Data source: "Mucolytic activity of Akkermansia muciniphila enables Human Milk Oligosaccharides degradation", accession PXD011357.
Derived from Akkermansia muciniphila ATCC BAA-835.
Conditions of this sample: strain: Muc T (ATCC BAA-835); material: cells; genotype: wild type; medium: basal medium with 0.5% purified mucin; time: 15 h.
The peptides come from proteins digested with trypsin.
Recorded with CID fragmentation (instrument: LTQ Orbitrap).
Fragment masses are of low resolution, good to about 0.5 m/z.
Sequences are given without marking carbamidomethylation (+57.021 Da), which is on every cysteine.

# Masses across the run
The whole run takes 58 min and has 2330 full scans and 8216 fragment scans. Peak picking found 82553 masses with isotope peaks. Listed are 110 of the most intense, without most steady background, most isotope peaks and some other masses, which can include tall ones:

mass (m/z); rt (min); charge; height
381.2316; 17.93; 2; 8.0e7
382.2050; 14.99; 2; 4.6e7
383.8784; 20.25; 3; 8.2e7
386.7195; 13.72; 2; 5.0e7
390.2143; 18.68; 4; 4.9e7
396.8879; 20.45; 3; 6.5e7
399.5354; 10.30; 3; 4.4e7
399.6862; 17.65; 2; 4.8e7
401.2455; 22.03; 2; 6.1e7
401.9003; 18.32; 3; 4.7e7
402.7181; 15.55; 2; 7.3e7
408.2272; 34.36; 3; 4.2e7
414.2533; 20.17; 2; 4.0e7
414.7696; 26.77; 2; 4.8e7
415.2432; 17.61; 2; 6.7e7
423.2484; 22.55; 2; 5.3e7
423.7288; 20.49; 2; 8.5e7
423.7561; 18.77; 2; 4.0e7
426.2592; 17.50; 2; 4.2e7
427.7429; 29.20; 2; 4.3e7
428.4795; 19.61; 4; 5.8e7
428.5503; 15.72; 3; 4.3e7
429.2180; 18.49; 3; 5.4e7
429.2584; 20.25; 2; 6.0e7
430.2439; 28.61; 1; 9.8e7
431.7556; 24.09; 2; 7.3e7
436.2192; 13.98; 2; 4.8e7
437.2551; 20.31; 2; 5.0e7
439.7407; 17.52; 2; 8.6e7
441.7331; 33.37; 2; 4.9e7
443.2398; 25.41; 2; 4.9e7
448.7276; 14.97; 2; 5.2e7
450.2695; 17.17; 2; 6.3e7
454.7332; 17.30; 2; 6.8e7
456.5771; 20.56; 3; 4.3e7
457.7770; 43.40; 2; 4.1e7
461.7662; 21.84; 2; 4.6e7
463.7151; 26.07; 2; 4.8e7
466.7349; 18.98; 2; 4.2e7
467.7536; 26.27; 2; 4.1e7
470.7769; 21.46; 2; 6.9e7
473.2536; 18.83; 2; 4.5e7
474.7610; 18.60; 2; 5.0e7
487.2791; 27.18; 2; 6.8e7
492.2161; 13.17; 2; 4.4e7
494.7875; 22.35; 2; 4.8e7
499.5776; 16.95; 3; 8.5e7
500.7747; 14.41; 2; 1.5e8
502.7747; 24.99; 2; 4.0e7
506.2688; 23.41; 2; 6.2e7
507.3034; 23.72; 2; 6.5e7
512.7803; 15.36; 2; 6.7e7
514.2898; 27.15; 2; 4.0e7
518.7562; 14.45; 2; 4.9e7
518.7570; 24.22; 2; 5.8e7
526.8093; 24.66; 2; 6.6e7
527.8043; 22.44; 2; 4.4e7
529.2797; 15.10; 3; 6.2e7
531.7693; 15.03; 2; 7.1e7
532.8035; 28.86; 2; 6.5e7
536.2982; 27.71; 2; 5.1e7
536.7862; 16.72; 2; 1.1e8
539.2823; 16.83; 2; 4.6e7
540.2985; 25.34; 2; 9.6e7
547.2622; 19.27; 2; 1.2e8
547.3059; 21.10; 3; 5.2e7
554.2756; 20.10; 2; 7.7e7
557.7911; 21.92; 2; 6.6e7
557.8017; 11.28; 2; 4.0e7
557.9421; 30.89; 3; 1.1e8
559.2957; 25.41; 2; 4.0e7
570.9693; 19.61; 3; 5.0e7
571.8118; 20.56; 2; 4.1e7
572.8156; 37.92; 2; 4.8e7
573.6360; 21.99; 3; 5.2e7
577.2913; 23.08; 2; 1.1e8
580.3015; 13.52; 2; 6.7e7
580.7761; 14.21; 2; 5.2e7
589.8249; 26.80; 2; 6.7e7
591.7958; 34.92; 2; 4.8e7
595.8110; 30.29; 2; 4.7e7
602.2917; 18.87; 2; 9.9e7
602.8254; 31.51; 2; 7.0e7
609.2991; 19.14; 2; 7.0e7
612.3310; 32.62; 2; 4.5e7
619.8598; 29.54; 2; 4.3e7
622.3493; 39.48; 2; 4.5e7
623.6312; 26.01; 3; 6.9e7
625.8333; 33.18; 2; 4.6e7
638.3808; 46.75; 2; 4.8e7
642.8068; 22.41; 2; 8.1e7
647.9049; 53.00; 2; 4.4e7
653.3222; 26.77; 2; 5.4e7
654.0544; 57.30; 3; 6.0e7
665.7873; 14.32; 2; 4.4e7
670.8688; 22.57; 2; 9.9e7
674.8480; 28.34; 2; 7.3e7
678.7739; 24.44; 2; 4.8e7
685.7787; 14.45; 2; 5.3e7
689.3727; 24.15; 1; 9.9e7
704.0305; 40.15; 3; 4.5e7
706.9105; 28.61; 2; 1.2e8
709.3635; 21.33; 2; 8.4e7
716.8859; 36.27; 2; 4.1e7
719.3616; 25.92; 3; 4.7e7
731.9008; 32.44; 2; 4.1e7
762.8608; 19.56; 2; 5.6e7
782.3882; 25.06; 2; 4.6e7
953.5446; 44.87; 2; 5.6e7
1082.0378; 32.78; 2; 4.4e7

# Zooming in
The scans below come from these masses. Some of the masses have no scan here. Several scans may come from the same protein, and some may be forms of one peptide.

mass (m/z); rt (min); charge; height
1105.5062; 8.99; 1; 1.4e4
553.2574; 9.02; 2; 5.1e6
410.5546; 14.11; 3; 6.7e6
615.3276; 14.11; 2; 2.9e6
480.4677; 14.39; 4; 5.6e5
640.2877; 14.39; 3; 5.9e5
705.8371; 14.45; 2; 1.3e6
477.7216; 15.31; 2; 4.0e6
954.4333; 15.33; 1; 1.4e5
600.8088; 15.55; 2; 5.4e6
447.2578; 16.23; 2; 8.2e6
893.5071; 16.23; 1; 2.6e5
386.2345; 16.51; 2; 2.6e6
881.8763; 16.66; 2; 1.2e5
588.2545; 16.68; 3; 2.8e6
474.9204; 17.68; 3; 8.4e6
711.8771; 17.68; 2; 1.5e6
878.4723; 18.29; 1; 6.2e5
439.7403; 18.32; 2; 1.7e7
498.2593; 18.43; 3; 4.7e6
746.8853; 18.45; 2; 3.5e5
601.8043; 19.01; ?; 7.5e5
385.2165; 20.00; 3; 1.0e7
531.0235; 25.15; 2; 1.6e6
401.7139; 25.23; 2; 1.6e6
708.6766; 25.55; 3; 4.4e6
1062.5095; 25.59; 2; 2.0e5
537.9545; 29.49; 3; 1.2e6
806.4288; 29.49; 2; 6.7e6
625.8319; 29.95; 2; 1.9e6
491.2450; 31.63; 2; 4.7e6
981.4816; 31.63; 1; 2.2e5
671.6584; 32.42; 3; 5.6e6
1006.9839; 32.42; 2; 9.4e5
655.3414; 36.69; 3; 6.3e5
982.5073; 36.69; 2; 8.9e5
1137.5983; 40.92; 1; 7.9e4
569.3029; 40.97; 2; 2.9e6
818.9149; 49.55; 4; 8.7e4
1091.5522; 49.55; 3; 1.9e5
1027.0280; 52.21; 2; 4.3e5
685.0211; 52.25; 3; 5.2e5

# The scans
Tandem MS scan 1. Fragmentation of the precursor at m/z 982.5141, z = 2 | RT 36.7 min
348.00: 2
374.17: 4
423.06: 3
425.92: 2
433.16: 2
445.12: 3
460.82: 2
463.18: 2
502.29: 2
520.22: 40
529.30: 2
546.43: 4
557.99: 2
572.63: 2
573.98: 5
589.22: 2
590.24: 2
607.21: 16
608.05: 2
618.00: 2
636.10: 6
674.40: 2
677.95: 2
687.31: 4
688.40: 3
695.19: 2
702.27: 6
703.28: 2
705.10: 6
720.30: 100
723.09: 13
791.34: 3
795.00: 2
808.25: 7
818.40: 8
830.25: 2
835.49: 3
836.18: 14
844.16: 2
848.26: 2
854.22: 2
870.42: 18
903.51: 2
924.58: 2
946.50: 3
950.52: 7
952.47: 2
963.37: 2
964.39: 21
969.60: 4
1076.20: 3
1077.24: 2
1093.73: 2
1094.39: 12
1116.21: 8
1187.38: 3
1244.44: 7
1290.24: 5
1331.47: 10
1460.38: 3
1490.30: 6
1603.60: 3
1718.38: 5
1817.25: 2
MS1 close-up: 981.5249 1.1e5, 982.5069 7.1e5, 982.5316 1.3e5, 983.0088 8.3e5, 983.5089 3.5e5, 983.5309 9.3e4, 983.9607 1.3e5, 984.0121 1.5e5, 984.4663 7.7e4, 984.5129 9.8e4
ID: LFDQESGAM[Oxidation]VPVTVIDVK (0.90)
Assignments: y6 (674.40), y8 (870.42), y10 (1116.21), y11 (1187.38), y12 (1244.44), y13 (1331.47), y14 (1460.38), b6 (720.30), b8 (848.26), b10 (1094.39), b12 (1290.24), b14 (1490.30), b15 (1603.60), y9-NH3 (952.47), b6-H2O (702.27), b10-H2O (1076.20), a3 (348.00), b6-H2O M+1 (703.28)

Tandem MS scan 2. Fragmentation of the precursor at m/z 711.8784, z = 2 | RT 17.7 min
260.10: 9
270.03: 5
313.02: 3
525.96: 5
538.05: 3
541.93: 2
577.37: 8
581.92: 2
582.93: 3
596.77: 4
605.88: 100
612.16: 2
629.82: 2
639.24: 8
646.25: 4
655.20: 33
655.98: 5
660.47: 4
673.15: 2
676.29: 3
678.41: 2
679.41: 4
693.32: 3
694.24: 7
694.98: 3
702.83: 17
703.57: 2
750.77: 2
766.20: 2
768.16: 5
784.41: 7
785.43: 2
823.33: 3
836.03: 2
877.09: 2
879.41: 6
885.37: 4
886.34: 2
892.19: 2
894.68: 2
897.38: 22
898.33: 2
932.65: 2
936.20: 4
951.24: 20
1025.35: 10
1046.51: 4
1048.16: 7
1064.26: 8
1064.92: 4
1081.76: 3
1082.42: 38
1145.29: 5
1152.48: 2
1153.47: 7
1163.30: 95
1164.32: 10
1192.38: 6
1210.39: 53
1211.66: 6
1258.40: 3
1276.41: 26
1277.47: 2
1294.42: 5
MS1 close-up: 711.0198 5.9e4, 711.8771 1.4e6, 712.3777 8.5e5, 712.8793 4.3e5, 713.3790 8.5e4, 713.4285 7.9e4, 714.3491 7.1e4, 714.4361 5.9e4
ID: IVGAGKEETYDLK (0.99)
Assignments: y2 (260.10), y4 (538.05), y5 (639.24), y6 (768.16), y7 (897.38), y8 (1025.35), y9 (1082.42), y10 (1153.47), y10^2+ (577.37), y11 (1210.39), y11^2+ (605.88), b3 (270.03), b7 (655.20), b8 (784.41), b9 (885.37), b11 (1163.30), b12 (1276.41), y7-H2O (879.41), y9-H2O (1064.26), y11-H2O (1192.38), b8-H2O (766.20), b11-H2O (1145.29), b12-H2O (1258.40), a4 (313.02), p-H2O^2+ (702.83), b8 M+1 (785.43), b9 M+1 (886.34), y7 M+1 (898.33), b11 M+1 (1164.32), b12 M+1 (1277.47)

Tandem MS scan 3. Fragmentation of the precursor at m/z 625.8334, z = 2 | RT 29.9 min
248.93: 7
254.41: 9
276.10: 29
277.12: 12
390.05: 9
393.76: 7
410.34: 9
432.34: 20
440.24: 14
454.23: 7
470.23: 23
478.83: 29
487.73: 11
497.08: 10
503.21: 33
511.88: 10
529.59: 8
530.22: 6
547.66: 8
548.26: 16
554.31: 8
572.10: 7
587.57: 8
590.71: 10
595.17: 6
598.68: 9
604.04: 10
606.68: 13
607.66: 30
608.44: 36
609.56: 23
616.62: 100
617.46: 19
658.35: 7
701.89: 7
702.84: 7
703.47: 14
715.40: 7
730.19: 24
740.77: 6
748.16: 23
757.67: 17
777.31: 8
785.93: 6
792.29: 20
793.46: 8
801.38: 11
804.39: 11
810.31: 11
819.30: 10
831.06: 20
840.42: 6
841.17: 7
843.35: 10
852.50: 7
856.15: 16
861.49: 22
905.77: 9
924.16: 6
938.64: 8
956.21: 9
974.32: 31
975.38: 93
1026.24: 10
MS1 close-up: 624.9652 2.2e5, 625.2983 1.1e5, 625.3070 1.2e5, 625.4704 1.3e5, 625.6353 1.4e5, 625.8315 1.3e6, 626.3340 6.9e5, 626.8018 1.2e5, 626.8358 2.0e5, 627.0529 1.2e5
ID: YILLSDSFHR (0.40) or something unlisted (0.60)
Assignments: y6 (748.16), y7 (861.49), y8 (974.32), y8^2+ (487.73), b3 (390.05), b4 (503.21), b7 (792.29), y6-H2O (730.19), y7-H2O (843.35), b5-H2O (572.10), a2 (248.93), p-H2O^2+ (616.62), b7 M+1 (793.46)

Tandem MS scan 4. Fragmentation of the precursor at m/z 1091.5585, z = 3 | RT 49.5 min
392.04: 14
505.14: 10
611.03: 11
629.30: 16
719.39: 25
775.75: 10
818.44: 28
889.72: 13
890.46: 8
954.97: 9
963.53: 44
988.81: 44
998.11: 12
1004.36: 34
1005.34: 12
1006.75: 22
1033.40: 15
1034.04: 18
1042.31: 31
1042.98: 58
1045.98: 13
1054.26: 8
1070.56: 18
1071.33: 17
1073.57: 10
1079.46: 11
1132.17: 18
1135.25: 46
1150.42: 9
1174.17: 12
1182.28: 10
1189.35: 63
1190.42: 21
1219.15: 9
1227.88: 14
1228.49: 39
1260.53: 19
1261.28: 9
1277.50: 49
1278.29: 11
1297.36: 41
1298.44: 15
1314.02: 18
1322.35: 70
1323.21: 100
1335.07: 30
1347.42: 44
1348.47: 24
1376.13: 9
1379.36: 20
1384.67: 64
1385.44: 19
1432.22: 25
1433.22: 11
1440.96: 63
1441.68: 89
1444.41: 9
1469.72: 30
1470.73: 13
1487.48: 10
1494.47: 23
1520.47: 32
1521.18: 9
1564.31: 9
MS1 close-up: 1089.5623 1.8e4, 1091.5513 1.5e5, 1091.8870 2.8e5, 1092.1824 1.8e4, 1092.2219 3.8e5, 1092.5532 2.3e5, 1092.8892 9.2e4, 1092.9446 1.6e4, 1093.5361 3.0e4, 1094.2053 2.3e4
ID: VEASELPAEGAKDPGVDLFSAGQWVDVIGTSK (0.90)
Assignments: y4 (392.04), y5 (505.14), y7 (719.39), y8 (818.44), y9 (1004.36), y10 (1132.17), y11 (1189.35), y12 (1260.53), y13 (1347.42), y14 (1494.47), y19^2+ (988.81), y20^2+ (1045.98), y23^2+ (1174.17), y26^2+ (1322.35), y27^2+ (1379.36), y29^2+ (1487.48), b11 (1054.26), b12 (1182.28), b13 (1297.36), b16^2+ (775.75), b18^2+ (889.72), b19^2+ (963.53), b20^2+ (1006.75), b21^2+ (1042.98), b23^2+ (1135.25), b24^2+ (1228.49), b25^2+ (1277.50), b26^2+ (1335.07), b27^2+ (1384.67), b28^2+ (1441.68), b29^2+ (1469.72), b30^2+ (1520.47), b6-H2O (611.03), b21-H2O^2+ (1033.40), b28-H2O^2+ (1432.22), y9 M+1 (1005.34), y11 M+1 (1190.42), b13 M+1 (1298.44), y13 M+1 (1348.47)

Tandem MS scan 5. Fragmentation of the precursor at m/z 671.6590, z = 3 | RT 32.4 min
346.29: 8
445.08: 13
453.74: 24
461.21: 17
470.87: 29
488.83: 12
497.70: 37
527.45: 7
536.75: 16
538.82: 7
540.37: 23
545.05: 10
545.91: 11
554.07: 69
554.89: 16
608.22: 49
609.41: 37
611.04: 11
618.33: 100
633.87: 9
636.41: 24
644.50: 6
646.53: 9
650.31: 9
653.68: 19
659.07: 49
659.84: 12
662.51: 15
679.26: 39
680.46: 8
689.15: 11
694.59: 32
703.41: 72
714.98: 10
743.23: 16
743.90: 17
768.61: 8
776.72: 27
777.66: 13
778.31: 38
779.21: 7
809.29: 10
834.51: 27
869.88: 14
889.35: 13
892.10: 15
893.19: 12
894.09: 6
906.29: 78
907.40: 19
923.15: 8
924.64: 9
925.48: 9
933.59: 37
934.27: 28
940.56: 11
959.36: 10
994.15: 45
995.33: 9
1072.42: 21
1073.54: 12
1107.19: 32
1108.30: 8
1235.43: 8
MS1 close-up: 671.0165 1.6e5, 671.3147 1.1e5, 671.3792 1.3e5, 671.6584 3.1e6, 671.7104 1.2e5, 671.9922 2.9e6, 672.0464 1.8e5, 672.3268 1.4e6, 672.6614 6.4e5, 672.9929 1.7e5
ID: TEDKDGYNAIQVAFDAQK (0.99)
Assignments: y3 (346.29), y4 (461.21), y5 (608.22), y6 (679.26), y7 (778.31), y8 (906.29), y10^2+ (545.91), y16^2+ (892.10), b7 (809.29), b8 (923.15), b9 (994.15), b9^2+ (497.70), b10 (1107.19), b10^2+ (554.07), b11 (1235.43), b11^2+ (618.33), b13^2+ (703.41), b14^2+ (776.72), b16^2+ (869.88), b17^2+ (933.59), y8-NH3 (889.35), b9-H2O^2+ (488.83), y15^2+ or b15^2+ (834.51), y6 M+1 (680.46), y7 M+1 (779.21), y8 M+1 (907.40), b9 M+1 (995.33), b10 M+1 (1108.30)

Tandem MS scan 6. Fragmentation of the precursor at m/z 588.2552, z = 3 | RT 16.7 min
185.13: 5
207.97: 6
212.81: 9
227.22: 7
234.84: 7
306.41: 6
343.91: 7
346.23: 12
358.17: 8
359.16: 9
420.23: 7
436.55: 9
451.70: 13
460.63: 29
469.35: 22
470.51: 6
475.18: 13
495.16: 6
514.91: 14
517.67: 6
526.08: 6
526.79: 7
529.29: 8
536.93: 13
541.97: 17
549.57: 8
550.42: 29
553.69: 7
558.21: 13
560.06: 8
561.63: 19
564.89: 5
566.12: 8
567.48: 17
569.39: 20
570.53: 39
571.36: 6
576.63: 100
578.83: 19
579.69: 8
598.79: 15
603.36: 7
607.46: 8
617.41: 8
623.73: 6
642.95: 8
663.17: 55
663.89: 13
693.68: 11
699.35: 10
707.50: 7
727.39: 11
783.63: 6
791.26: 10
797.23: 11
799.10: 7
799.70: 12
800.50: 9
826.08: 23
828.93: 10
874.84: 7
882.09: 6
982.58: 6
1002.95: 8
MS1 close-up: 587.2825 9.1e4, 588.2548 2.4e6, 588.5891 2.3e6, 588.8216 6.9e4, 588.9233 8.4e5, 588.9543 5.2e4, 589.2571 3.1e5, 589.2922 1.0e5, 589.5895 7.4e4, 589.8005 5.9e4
ID: YCHFGTGNYNETTAK (0.90)
Assignments: y4 (420.23), y6 (663.17), b8^2+ (469.35), y11-H2O^2+ (569.39), b10-H2O^2+ (598.79)

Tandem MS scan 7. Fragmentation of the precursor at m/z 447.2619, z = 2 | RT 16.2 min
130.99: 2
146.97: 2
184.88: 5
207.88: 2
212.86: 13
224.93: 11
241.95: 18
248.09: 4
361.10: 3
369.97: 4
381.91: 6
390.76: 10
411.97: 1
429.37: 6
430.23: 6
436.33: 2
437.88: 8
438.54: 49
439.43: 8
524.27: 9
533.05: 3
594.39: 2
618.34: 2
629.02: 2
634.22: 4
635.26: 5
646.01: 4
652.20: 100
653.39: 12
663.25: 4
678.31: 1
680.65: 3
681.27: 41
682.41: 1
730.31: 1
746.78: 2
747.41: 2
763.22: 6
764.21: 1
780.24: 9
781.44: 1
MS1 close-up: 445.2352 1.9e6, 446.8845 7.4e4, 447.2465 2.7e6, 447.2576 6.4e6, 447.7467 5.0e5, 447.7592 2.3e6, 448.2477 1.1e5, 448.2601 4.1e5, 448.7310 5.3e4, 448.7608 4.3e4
ID: LQQYLTK (0.90)
Assignments: y1 (146.97), y2 (248.09), y3 (361.10), y4 (524.27), y5 (652.20), y6 (780.24), y6^2+ (390.76), b2 (241.95), b3 (369.97), b4 (533.05), b5 (646.01), y5-H2O (634.22), y5-NH3 (635.26), y6-NH3 (763.22), b2-NH3 (224.93), b5-NH3 (629.02), p-H2O^2+ (438.54), y5 M+1 (653.39), y6-NH3 M+1 (764.21)

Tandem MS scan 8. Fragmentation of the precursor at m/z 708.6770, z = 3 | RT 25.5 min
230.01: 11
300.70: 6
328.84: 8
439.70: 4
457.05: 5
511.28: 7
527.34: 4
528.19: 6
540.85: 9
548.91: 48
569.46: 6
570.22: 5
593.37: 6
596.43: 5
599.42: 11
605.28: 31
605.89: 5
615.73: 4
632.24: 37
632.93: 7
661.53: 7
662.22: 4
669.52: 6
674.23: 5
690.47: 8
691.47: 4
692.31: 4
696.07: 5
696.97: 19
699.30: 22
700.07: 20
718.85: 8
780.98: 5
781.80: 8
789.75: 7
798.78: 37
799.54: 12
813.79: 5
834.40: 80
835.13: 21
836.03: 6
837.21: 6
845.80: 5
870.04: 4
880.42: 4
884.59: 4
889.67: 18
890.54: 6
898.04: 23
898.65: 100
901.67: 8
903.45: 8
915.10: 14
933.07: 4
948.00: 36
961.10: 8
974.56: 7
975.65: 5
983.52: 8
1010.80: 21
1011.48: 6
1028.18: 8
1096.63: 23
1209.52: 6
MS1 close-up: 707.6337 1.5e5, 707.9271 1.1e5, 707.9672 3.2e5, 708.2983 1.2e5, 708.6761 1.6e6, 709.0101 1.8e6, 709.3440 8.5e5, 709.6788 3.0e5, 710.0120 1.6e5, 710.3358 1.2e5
ID: DNVQACNILPDGTSEHVVR (0.99)
Assignments: y10 (1096.63), y10^2+ (548.91), y11 (1209.52), y11^2+ (605.28), y13^2+ (718.85), y14^2+ (798.78), y15^2+ (834.40), y16^2+ (898.65), y16^3+ (599.42), y17^2+ (948.00), y17^3+ (632.24), b2 (230.01), b4 (457.05), b5 (528.19), b8 (915.10), y16-H2O^2+ or y16-NH3^2+ (889.67)

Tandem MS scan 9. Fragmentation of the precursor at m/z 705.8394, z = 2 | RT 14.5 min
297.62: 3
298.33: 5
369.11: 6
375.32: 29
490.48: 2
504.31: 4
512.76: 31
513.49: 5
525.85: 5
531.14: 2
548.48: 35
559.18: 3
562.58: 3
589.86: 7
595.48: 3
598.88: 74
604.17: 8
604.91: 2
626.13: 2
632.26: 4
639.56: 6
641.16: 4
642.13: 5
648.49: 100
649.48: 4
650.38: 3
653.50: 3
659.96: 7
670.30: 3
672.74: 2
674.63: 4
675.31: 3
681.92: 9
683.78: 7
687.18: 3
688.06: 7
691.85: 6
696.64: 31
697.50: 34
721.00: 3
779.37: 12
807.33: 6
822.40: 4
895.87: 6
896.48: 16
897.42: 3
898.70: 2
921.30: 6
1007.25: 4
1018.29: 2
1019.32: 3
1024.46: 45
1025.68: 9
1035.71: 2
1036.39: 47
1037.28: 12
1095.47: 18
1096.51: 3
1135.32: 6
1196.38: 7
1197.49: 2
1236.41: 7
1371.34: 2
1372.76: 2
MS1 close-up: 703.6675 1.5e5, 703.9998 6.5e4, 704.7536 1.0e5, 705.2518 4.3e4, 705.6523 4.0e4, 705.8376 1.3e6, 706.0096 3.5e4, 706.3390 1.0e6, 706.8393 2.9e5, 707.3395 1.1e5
ID: no peptide assigned

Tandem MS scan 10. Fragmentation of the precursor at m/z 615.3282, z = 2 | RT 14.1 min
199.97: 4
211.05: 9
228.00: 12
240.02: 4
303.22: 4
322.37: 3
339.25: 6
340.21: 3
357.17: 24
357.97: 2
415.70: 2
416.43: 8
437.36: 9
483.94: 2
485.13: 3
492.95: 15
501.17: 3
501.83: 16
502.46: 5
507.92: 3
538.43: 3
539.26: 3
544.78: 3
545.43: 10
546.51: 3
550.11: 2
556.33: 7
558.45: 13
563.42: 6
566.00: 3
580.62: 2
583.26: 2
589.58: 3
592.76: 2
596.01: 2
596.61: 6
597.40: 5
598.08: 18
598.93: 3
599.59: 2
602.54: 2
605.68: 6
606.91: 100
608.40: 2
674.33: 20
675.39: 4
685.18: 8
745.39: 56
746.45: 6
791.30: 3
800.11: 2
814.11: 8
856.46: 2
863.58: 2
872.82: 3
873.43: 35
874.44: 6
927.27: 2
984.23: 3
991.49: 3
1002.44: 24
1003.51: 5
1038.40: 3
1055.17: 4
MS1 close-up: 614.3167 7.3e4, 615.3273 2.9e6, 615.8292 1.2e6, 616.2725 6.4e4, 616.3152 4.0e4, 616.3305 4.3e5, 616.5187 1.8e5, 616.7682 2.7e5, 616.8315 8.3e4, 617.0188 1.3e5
ID: NLEKAEELQR (0.99)
Assignments: y2 (303.22), y3 (416.43), y4 (545.43), y5 (674.33), y6 (745.39), y7 (873.43), y7^2+ (437.36), y8 (1002.44), y8^2+ (501.83), y9^2+ (558.45), b2 (228.00), b3 (357.17), b4 (485.13), b5 (556.33), y7-NH3 (856.46), y8-H2O^2+ (492.95), b2-NH3 (211.05), b3-H2O (339.25), b5-H2O (538.43), b9-NH3 (1038.40), y4 M+1 (546.51), y5 M+1 (675.39), y6 M+1 (746.45), y7 M+1 (874.44), y8 M+1 (1003.51)

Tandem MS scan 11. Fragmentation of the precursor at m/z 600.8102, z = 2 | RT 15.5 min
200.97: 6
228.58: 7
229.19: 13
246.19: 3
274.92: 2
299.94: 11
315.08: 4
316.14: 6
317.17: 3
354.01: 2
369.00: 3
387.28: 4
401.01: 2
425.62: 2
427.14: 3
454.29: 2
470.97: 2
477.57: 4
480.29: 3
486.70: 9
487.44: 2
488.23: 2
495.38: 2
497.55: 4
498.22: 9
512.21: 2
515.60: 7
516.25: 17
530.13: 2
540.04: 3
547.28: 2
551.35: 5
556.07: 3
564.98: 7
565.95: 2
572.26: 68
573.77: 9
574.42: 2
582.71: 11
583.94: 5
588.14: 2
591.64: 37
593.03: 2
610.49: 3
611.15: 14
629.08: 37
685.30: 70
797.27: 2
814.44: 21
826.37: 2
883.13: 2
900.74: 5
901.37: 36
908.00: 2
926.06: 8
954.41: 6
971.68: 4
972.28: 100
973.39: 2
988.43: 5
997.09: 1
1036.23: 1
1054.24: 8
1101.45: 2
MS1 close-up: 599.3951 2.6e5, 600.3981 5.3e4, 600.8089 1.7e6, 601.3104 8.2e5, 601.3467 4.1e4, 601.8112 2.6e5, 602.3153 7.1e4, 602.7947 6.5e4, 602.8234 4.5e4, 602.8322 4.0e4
ID: VEASELPAEGAK (0.99)
Assignments: y3 (274.92), y6 (572.26), y7 (685.30), y8 (814.44), y9 (901.37), y10 (972.28), y10^2+ (486.70), y11^2+ (551.35), b2 (229.19), b3 (299.94), b5 (516.25), b6 (629.08), b11 (1054.24), y10-H2O (954.41), b4-H2O (369.00), b5-H2O (498.22), b6-H2O (611.15), a5 (488.23), p-H2O^2+ (591.64), y10 M+1 (973.39)

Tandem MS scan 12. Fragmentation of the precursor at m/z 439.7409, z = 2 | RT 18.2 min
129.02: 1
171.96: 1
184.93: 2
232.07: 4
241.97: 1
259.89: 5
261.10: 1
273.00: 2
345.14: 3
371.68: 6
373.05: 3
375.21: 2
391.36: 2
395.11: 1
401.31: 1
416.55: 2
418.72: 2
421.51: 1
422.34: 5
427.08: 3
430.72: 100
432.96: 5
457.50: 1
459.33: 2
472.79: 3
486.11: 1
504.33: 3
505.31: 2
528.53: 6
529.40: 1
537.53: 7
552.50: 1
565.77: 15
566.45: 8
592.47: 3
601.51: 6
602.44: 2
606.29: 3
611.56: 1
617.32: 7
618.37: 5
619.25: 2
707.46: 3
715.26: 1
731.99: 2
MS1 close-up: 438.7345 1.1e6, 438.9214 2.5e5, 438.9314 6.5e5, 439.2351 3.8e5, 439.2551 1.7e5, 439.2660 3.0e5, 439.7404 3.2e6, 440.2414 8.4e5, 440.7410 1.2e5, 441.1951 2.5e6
ID: GNTFAQIK (0.95)
Assignments: y4 (459.33), y5 (606.29), y6 (707.46), p-H2O^2+ (430.72)

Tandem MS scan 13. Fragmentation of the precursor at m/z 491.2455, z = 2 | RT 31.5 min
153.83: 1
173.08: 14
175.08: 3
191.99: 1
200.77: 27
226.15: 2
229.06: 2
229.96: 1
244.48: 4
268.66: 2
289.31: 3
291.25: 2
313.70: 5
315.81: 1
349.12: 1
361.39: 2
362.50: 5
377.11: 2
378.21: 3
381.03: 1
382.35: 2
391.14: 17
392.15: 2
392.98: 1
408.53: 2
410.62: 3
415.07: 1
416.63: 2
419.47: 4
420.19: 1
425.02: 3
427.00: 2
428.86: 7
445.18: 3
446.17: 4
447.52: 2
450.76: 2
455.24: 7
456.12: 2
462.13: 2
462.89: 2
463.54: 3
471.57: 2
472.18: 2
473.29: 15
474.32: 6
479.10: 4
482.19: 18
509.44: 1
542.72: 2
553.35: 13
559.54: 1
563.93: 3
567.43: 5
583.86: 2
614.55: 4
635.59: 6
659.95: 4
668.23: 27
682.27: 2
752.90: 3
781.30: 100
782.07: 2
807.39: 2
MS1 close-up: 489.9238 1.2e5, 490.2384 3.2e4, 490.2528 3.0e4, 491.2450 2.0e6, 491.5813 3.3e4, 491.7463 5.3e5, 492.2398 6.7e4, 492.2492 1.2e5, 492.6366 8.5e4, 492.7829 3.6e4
ID: SILDACFR (0.99)
Assignments: y1 (175.08), y4 (553.35), y5 (668.23), y6 (781.30), y6^2+ (391.14), b2 (200.77), a2 (173.08), a5 (472.18)

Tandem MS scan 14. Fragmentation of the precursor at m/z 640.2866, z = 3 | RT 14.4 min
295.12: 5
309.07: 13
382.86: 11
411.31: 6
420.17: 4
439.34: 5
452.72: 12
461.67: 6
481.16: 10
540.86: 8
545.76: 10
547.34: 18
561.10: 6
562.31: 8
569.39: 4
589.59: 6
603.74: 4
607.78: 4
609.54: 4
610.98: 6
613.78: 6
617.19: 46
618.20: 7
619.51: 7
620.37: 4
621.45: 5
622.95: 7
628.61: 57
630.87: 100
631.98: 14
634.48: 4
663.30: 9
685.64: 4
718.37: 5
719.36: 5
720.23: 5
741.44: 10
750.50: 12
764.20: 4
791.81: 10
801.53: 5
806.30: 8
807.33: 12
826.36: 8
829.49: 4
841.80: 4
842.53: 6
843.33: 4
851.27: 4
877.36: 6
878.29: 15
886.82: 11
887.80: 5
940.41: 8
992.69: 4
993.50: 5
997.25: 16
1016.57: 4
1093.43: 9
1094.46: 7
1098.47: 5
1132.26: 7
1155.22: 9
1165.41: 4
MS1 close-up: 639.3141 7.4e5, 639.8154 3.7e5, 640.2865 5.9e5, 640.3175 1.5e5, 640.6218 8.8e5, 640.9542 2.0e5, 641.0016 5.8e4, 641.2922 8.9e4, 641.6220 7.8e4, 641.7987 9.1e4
Compared with scan 6, this peptide measures about 156.09 Da heavier. Recurring here: scan 6's y4 and y6. Moved by the same mass, divided by the ion's charge: scan 6's b8^2+ to 547.34 (b9^2+ here).
ID: RYCHFGTGNYNETTAK (0.99)
Assignments: y4 (420.17), y6 (663.30), y7 (826.36), y8 (940.41), y10 (1098.47), y13^2+ (720.23), b4 (617.19), b4^2+ (309.07), b5 (764.20), b5^2+ (382.86), b9 (1093.43), b9^2+ (547.34), b10^2+ (628.61), b12^2+ (750.50), b15^2+ (886.82), b12-H2O^2+ (741.44), b15-NH3^2+ or b15-H2O^2+ (878.29), b4 M+1 (618.20), b9 M+1 (1094.46)

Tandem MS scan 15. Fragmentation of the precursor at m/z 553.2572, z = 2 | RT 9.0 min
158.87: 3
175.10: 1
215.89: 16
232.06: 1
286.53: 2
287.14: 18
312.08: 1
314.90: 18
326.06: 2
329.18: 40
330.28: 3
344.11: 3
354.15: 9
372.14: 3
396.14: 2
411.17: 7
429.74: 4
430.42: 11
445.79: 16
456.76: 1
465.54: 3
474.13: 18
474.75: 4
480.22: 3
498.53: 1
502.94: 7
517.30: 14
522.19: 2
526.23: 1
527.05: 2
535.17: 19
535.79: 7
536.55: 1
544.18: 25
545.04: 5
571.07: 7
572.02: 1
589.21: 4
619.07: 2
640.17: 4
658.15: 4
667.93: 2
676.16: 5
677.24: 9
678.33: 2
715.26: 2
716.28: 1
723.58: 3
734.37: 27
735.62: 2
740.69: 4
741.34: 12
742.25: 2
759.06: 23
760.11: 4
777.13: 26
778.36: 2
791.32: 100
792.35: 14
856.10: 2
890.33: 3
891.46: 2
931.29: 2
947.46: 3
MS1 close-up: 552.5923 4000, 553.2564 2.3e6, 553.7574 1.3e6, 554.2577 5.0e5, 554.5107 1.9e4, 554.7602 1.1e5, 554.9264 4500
ID: TGGVGGCSTPGR (0.99)
Assignments: y1 (175.10), y3 (329.18), y4 (430.42), y5 (517.30), y6 (677.24), y7 (734.37), y8 (791.32), y8^2+ (396.14), y9 (890.33), y9^2+ (445.79), y10 (947.46), y10^2+ (474.13), y11^2+ (502.94), b2 (158.87), b3 (215.89), b4 (314.90), b5 (372.14), b7 (589.21), b8 (676.16), b9 (777.13), b11 (931.29), b5-H2O (354.15), b6-H2O (411.17), b7-H2O (571.07), b8-H2O (658.15), a4 (287.14), a5 (344.11), p-H2O^2+ (544.18), b7-H2O M+1 (572.02), y6 M+1 (678.33), y8 M+1 (792.35)

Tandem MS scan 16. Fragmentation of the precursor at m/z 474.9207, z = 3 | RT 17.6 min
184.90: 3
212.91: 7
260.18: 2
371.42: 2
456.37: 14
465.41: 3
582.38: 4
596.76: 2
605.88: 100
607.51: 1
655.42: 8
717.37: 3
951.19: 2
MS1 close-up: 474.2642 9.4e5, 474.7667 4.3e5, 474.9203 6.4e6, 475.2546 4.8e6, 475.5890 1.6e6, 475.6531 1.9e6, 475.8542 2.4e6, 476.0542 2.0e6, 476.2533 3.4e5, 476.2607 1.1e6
ID: IVGAGKEETYDLK (0.90)
Assignments: y2 (260.18), y11^2+ (605.88), b2 (212.91), b11^2+ (582.38)

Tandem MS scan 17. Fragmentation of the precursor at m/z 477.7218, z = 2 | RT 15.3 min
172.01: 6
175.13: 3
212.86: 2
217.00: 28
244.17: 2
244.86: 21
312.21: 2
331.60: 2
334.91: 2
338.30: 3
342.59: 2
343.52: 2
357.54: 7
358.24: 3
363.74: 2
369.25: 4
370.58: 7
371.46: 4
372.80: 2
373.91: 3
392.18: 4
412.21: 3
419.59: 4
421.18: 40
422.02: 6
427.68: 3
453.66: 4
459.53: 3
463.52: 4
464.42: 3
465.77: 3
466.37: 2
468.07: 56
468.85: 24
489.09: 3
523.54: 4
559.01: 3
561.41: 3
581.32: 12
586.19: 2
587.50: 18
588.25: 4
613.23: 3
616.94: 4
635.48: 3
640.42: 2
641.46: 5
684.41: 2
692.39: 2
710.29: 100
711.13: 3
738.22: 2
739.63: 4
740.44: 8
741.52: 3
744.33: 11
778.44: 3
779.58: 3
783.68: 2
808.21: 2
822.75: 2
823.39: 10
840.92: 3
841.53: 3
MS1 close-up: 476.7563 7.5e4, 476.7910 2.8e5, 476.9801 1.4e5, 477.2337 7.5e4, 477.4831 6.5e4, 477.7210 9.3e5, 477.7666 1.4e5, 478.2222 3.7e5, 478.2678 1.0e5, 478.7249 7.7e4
ID: MIEDQYR (0.99)
Assignments: y1 (175.13), y2 (338.30), y3 (466.37), y4 (581.32), y5 (710.29), y6 (823.39), b2 (244.86), b4 (489.09), a2 (217.00), y5 M+1 (711.13)

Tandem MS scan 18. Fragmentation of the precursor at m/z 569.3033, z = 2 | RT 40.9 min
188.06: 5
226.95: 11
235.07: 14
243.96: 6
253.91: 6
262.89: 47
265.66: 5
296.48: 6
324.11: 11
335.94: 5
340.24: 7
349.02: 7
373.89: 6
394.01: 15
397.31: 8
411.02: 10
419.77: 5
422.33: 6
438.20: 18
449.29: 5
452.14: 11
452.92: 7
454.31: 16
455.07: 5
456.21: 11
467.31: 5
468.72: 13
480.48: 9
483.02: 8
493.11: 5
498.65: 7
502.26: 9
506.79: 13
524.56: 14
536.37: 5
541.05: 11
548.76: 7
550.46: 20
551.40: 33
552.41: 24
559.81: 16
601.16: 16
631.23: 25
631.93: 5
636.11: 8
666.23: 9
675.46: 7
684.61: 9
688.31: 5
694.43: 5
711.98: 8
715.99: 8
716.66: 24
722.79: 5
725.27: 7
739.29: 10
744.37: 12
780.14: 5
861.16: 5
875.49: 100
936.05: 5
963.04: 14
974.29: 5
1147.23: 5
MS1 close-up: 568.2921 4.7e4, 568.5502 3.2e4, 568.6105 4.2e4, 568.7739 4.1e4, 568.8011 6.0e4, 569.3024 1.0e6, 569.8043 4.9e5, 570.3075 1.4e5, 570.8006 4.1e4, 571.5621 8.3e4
ID: YVMLEDLVR (0.99)
Assignments: y4 (502.26), y5 (631.23), y6 (744.37), y7 (875.49), y7^2+ (438.20), y8 (974.29), b2 (262.89), b3 (394.01), b5 (636.11), a2 (235.07)

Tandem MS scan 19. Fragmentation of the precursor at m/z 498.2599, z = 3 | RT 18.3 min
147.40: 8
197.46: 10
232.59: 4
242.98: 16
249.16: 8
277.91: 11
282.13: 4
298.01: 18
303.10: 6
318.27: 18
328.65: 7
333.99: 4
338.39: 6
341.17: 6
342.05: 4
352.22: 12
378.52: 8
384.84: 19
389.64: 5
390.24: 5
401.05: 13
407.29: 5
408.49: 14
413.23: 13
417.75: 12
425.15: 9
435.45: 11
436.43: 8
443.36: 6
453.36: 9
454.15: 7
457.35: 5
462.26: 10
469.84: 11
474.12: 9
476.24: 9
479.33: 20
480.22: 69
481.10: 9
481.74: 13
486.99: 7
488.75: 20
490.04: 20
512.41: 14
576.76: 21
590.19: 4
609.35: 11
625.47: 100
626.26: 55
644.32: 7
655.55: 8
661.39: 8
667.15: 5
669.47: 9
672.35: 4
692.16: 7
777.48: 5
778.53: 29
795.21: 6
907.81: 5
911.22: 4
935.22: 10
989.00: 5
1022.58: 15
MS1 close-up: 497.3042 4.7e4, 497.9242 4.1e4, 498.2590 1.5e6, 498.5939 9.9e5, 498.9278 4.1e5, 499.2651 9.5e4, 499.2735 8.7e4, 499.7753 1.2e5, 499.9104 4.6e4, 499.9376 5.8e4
ID: LEVESSAPAPLHDK (0.99)
Assignments: y4 (512.41), y5 (609.35), y7 (777.48), y8^2+ (425.15), y10 (1022.58), y11^2+ (576.76), y11^3+ (384.84), y12^2+ (625.47), y12^3+ (417.75), b2 (242.98), b8^2+ (407.29), b4-H2O (453.36)

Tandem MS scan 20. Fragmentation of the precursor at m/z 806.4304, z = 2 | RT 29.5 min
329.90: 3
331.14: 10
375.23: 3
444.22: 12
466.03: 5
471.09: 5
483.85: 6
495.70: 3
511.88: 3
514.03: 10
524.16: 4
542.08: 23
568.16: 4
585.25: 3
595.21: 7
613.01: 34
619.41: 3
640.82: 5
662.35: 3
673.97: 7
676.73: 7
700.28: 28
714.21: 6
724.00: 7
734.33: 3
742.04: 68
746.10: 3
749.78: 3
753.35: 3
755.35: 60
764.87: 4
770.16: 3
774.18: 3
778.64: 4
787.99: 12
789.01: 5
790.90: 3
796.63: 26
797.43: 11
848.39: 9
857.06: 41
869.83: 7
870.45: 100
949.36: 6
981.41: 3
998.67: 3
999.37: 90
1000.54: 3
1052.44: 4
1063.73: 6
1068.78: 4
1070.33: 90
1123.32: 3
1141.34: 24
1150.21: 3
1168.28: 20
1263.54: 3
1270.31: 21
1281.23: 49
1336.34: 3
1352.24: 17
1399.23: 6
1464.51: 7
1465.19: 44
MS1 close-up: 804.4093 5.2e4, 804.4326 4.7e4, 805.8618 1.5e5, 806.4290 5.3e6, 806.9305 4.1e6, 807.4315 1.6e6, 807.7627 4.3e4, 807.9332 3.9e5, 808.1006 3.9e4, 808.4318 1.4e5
ID: LVEEAAEDPDVIAIK (0.99)
Assignments: y3 (331.14), y4 (444.22), y7 (755.35), y8 (870.45), y9 (999.37), y10 (1070.33), y11 (1141.34), y12 (1270.31), y13^2+ (700.28), y14^2+ (749.78), b4 (471.09), b5 (542.08), b6 (613.01), b7 (742.04), b8 (857.06), b11 (1168.28), b12 (1281.23), b13 (1352.24), y9-H2O (981.41), y10-H2O (1052.44), y11-H2O (1123.32), b5-H2O (524.16), b6-H2O (595.21), b7-H2O (724.00), b11-H2O (1150.21), a5 (514.03), a7 (714.21), y9 M+1 (1000.54)

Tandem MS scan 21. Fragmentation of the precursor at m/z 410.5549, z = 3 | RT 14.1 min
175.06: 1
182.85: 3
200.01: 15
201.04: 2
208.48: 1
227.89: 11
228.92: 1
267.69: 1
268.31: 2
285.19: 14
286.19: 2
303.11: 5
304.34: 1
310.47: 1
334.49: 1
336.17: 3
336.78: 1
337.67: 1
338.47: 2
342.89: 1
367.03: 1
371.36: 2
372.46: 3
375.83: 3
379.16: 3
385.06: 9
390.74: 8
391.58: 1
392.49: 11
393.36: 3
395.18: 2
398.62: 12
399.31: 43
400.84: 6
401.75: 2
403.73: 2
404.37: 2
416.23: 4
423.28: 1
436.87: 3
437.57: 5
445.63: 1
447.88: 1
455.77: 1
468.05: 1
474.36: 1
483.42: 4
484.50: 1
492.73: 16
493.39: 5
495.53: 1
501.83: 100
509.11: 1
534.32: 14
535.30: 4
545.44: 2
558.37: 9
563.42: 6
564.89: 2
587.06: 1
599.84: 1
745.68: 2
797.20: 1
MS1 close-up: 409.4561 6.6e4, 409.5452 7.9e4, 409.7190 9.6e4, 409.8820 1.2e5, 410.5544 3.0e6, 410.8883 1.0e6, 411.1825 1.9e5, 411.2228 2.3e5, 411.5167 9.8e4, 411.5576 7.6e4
The same neutral mass as scan 10, in a different charge state and at about the same time. Recurring here: scan 10's b2, y2, y3, y4, y8^2+ and y9^2+.
ID: NLEKAEELQR (0.99)
Assignments: y2 (303.11), y3 (416.23), y4 (545.44), y8^2+ (501.83), y9^2+ (558.37), b2 (227.89), y2-H2O (285.19), y8-H2O^2+ (492.73), b7-H2O^2+ (398.62), a2 (200.01)

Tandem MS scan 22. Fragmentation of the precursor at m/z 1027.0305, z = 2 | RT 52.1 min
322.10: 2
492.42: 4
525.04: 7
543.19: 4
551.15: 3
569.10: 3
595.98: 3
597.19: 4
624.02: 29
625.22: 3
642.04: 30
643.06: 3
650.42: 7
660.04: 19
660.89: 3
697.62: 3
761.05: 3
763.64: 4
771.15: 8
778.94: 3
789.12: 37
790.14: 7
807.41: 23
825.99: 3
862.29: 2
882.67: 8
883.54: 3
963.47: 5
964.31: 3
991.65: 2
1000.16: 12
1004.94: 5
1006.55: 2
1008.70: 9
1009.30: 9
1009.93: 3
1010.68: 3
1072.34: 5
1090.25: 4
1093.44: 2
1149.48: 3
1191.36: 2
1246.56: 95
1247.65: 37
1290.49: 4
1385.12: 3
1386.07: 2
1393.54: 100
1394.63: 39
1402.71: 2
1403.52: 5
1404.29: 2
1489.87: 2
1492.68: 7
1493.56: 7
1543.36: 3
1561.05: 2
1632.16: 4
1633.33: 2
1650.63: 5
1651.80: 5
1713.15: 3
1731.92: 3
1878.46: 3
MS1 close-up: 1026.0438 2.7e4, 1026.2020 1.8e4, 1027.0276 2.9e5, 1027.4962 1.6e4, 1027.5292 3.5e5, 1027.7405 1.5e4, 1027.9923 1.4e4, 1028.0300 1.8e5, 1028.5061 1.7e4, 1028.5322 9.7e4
ID: ECIGTVFPGETVLSAAVFR (0.99)
Assignments: y2 (322.10), y6 (650.42), y8 (862.29), y9 (963.47), y11 (1149.48), y12 (1246.56), y12^2+ (624.02), y13 (1393.54), y14 (1492.68), y16 (1650.63), y16^2+ (825.99), y17^2+ (882.67), b6 (660.04), b7 (807.41), b10 (1090.25), b11 (1191.36), b12 (1290.49), b13 (1403.52), b17 (1731.92), b5-H2O (543.19), b6-H2O (642.04), b7-H2O (789.12), b10-H2O (1072.34), b6-H2O M+1 (643.06), b6 M+1 (660.89), b7-H2O M+1 (790.14), y9 M+1 (964.31), y12 M+1 (1247.65), y13 M+1 (1394.63), y14 M+1 (1493.56), y16 M+1 (1651.80)

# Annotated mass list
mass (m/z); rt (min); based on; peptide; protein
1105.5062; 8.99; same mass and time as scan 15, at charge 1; TGGVGGCSTPGR; rplC
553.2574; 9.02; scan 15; TGGVGGCSTPGR; rplC
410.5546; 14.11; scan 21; NLEKAEELQR; ppk
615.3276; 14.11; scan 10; NLEKAEELQR; ppk
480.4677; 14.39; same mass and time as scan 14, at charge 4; RYCHFGTGNYNETTAK; ppk
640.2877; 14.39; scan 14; RYCHFGTGNYNETTAK; ppk
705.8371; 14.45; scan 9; unknown; -
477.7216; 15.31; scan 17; MIEDQYR; ppk
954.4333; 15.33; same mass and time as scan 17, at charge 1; MIEDQYR; ppk
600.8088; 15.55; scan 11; VEASELPAEGAK; rplC
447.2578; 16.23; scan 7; LQQYLTK; ppk
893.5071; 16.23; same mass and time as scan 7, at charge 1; LQQYLTK; ppk
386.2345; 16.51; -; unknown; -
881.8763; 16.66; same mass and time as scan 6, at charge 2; YCHFGTGNYNETTAK; ppk
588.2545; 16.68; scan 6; YCHFGTGNYNETTAK; ppk
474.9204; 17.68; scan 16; IVGAGKEETYDLK; ppk
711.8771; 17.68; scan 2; IVGAGKEETYDLK; ppk
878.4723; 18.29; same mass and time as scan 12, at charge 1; GNTFAQIK; rplC
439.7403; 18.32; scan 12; GNTFAQIK; rplC
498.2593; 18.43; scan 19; LEVESSAPAPLHDK; ppk
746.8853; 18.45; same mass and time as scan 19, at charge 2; LEVESSAPAPLHDK; ppk
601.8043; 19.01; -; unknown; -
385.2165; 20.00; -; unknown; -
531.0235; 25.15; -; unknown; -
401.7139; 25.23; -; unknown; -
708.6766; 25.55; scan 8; DNVQACNILPDGTSEHVVR; ppk
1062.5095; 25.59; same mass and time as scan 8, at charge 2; DNVQACNILPDGTSEHVVR; ppk
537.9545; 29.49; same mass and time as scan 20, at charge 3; LVEEAAEDPDVIAIK; ppk
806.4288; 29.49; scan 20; LVEEAAEDPDVIAIK; ppk
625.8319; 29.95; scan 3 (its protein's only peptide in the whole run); YILLSDSFHR (only a guess); GalNAc-alpha-(1->4)-GalNAc-alpha-(1->3)-diNAcBac-PP-undecaprenol alpha-1,4-N-acetyl-D-galactosaminyltransferase (A0A6N2S0R1), if the peptide is right (rests on one peptide)
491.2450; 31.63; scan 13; SILDACFR; ppk
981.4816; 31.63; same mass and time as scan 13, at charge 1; SILDACFR; ppk
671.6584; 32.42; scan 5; TEDKDGYNAIQVAFDAQK; rplC
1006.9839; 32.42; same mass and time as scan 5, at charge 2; TEDKDGYNAIQVAFDAQK; rplC
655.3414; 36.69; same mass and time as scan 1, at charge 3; LFDQESGAM[Oxidation]VPVTVIDVK; rplC
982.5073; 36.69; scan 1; LFDQESGAM[Oxidation]VPVTVIDVK; rplC
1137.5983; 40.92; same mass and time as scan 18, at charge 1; YVMLEDLVR; ppk
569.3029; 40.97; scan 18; YVMLEDLVR; ppk
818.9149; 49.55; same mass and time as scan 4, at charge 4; VEASELPAEGAKDPGVDLFSAGQWVDVIGTSK; rplC
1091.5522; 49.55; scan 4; VEASELPAEGAKDPGVDLFSAGQWVDVIGTSK; rplC
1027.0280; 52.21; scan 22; ECIGTVFPGETVLSAAVFR; ppk
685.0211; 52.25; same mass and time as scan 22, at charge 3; ECIGTVFPGETVLSAAVFR; ppk

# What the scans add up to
- Scans 1, 4, 5, 11, 12 and 15: 6 peptides of Large ribosomal subunit protein uL3 (rplC, B2UMU0). These scans cover residues 15-58, 86-117 and 145-156 of its 211 residues.
- Scans 2, 6, 7, 8, 10, 13, 14, 16, 17, 18, 19, 20, 21 and 22: 12 peptides of Polyphosphate kinase (ppk, B2UQN5). These scans cover residues 87-93, 193-220, 256-269, 273-285, 348-362, 403-412, 443-458, 631-657 and 666-672 of its 695 residues.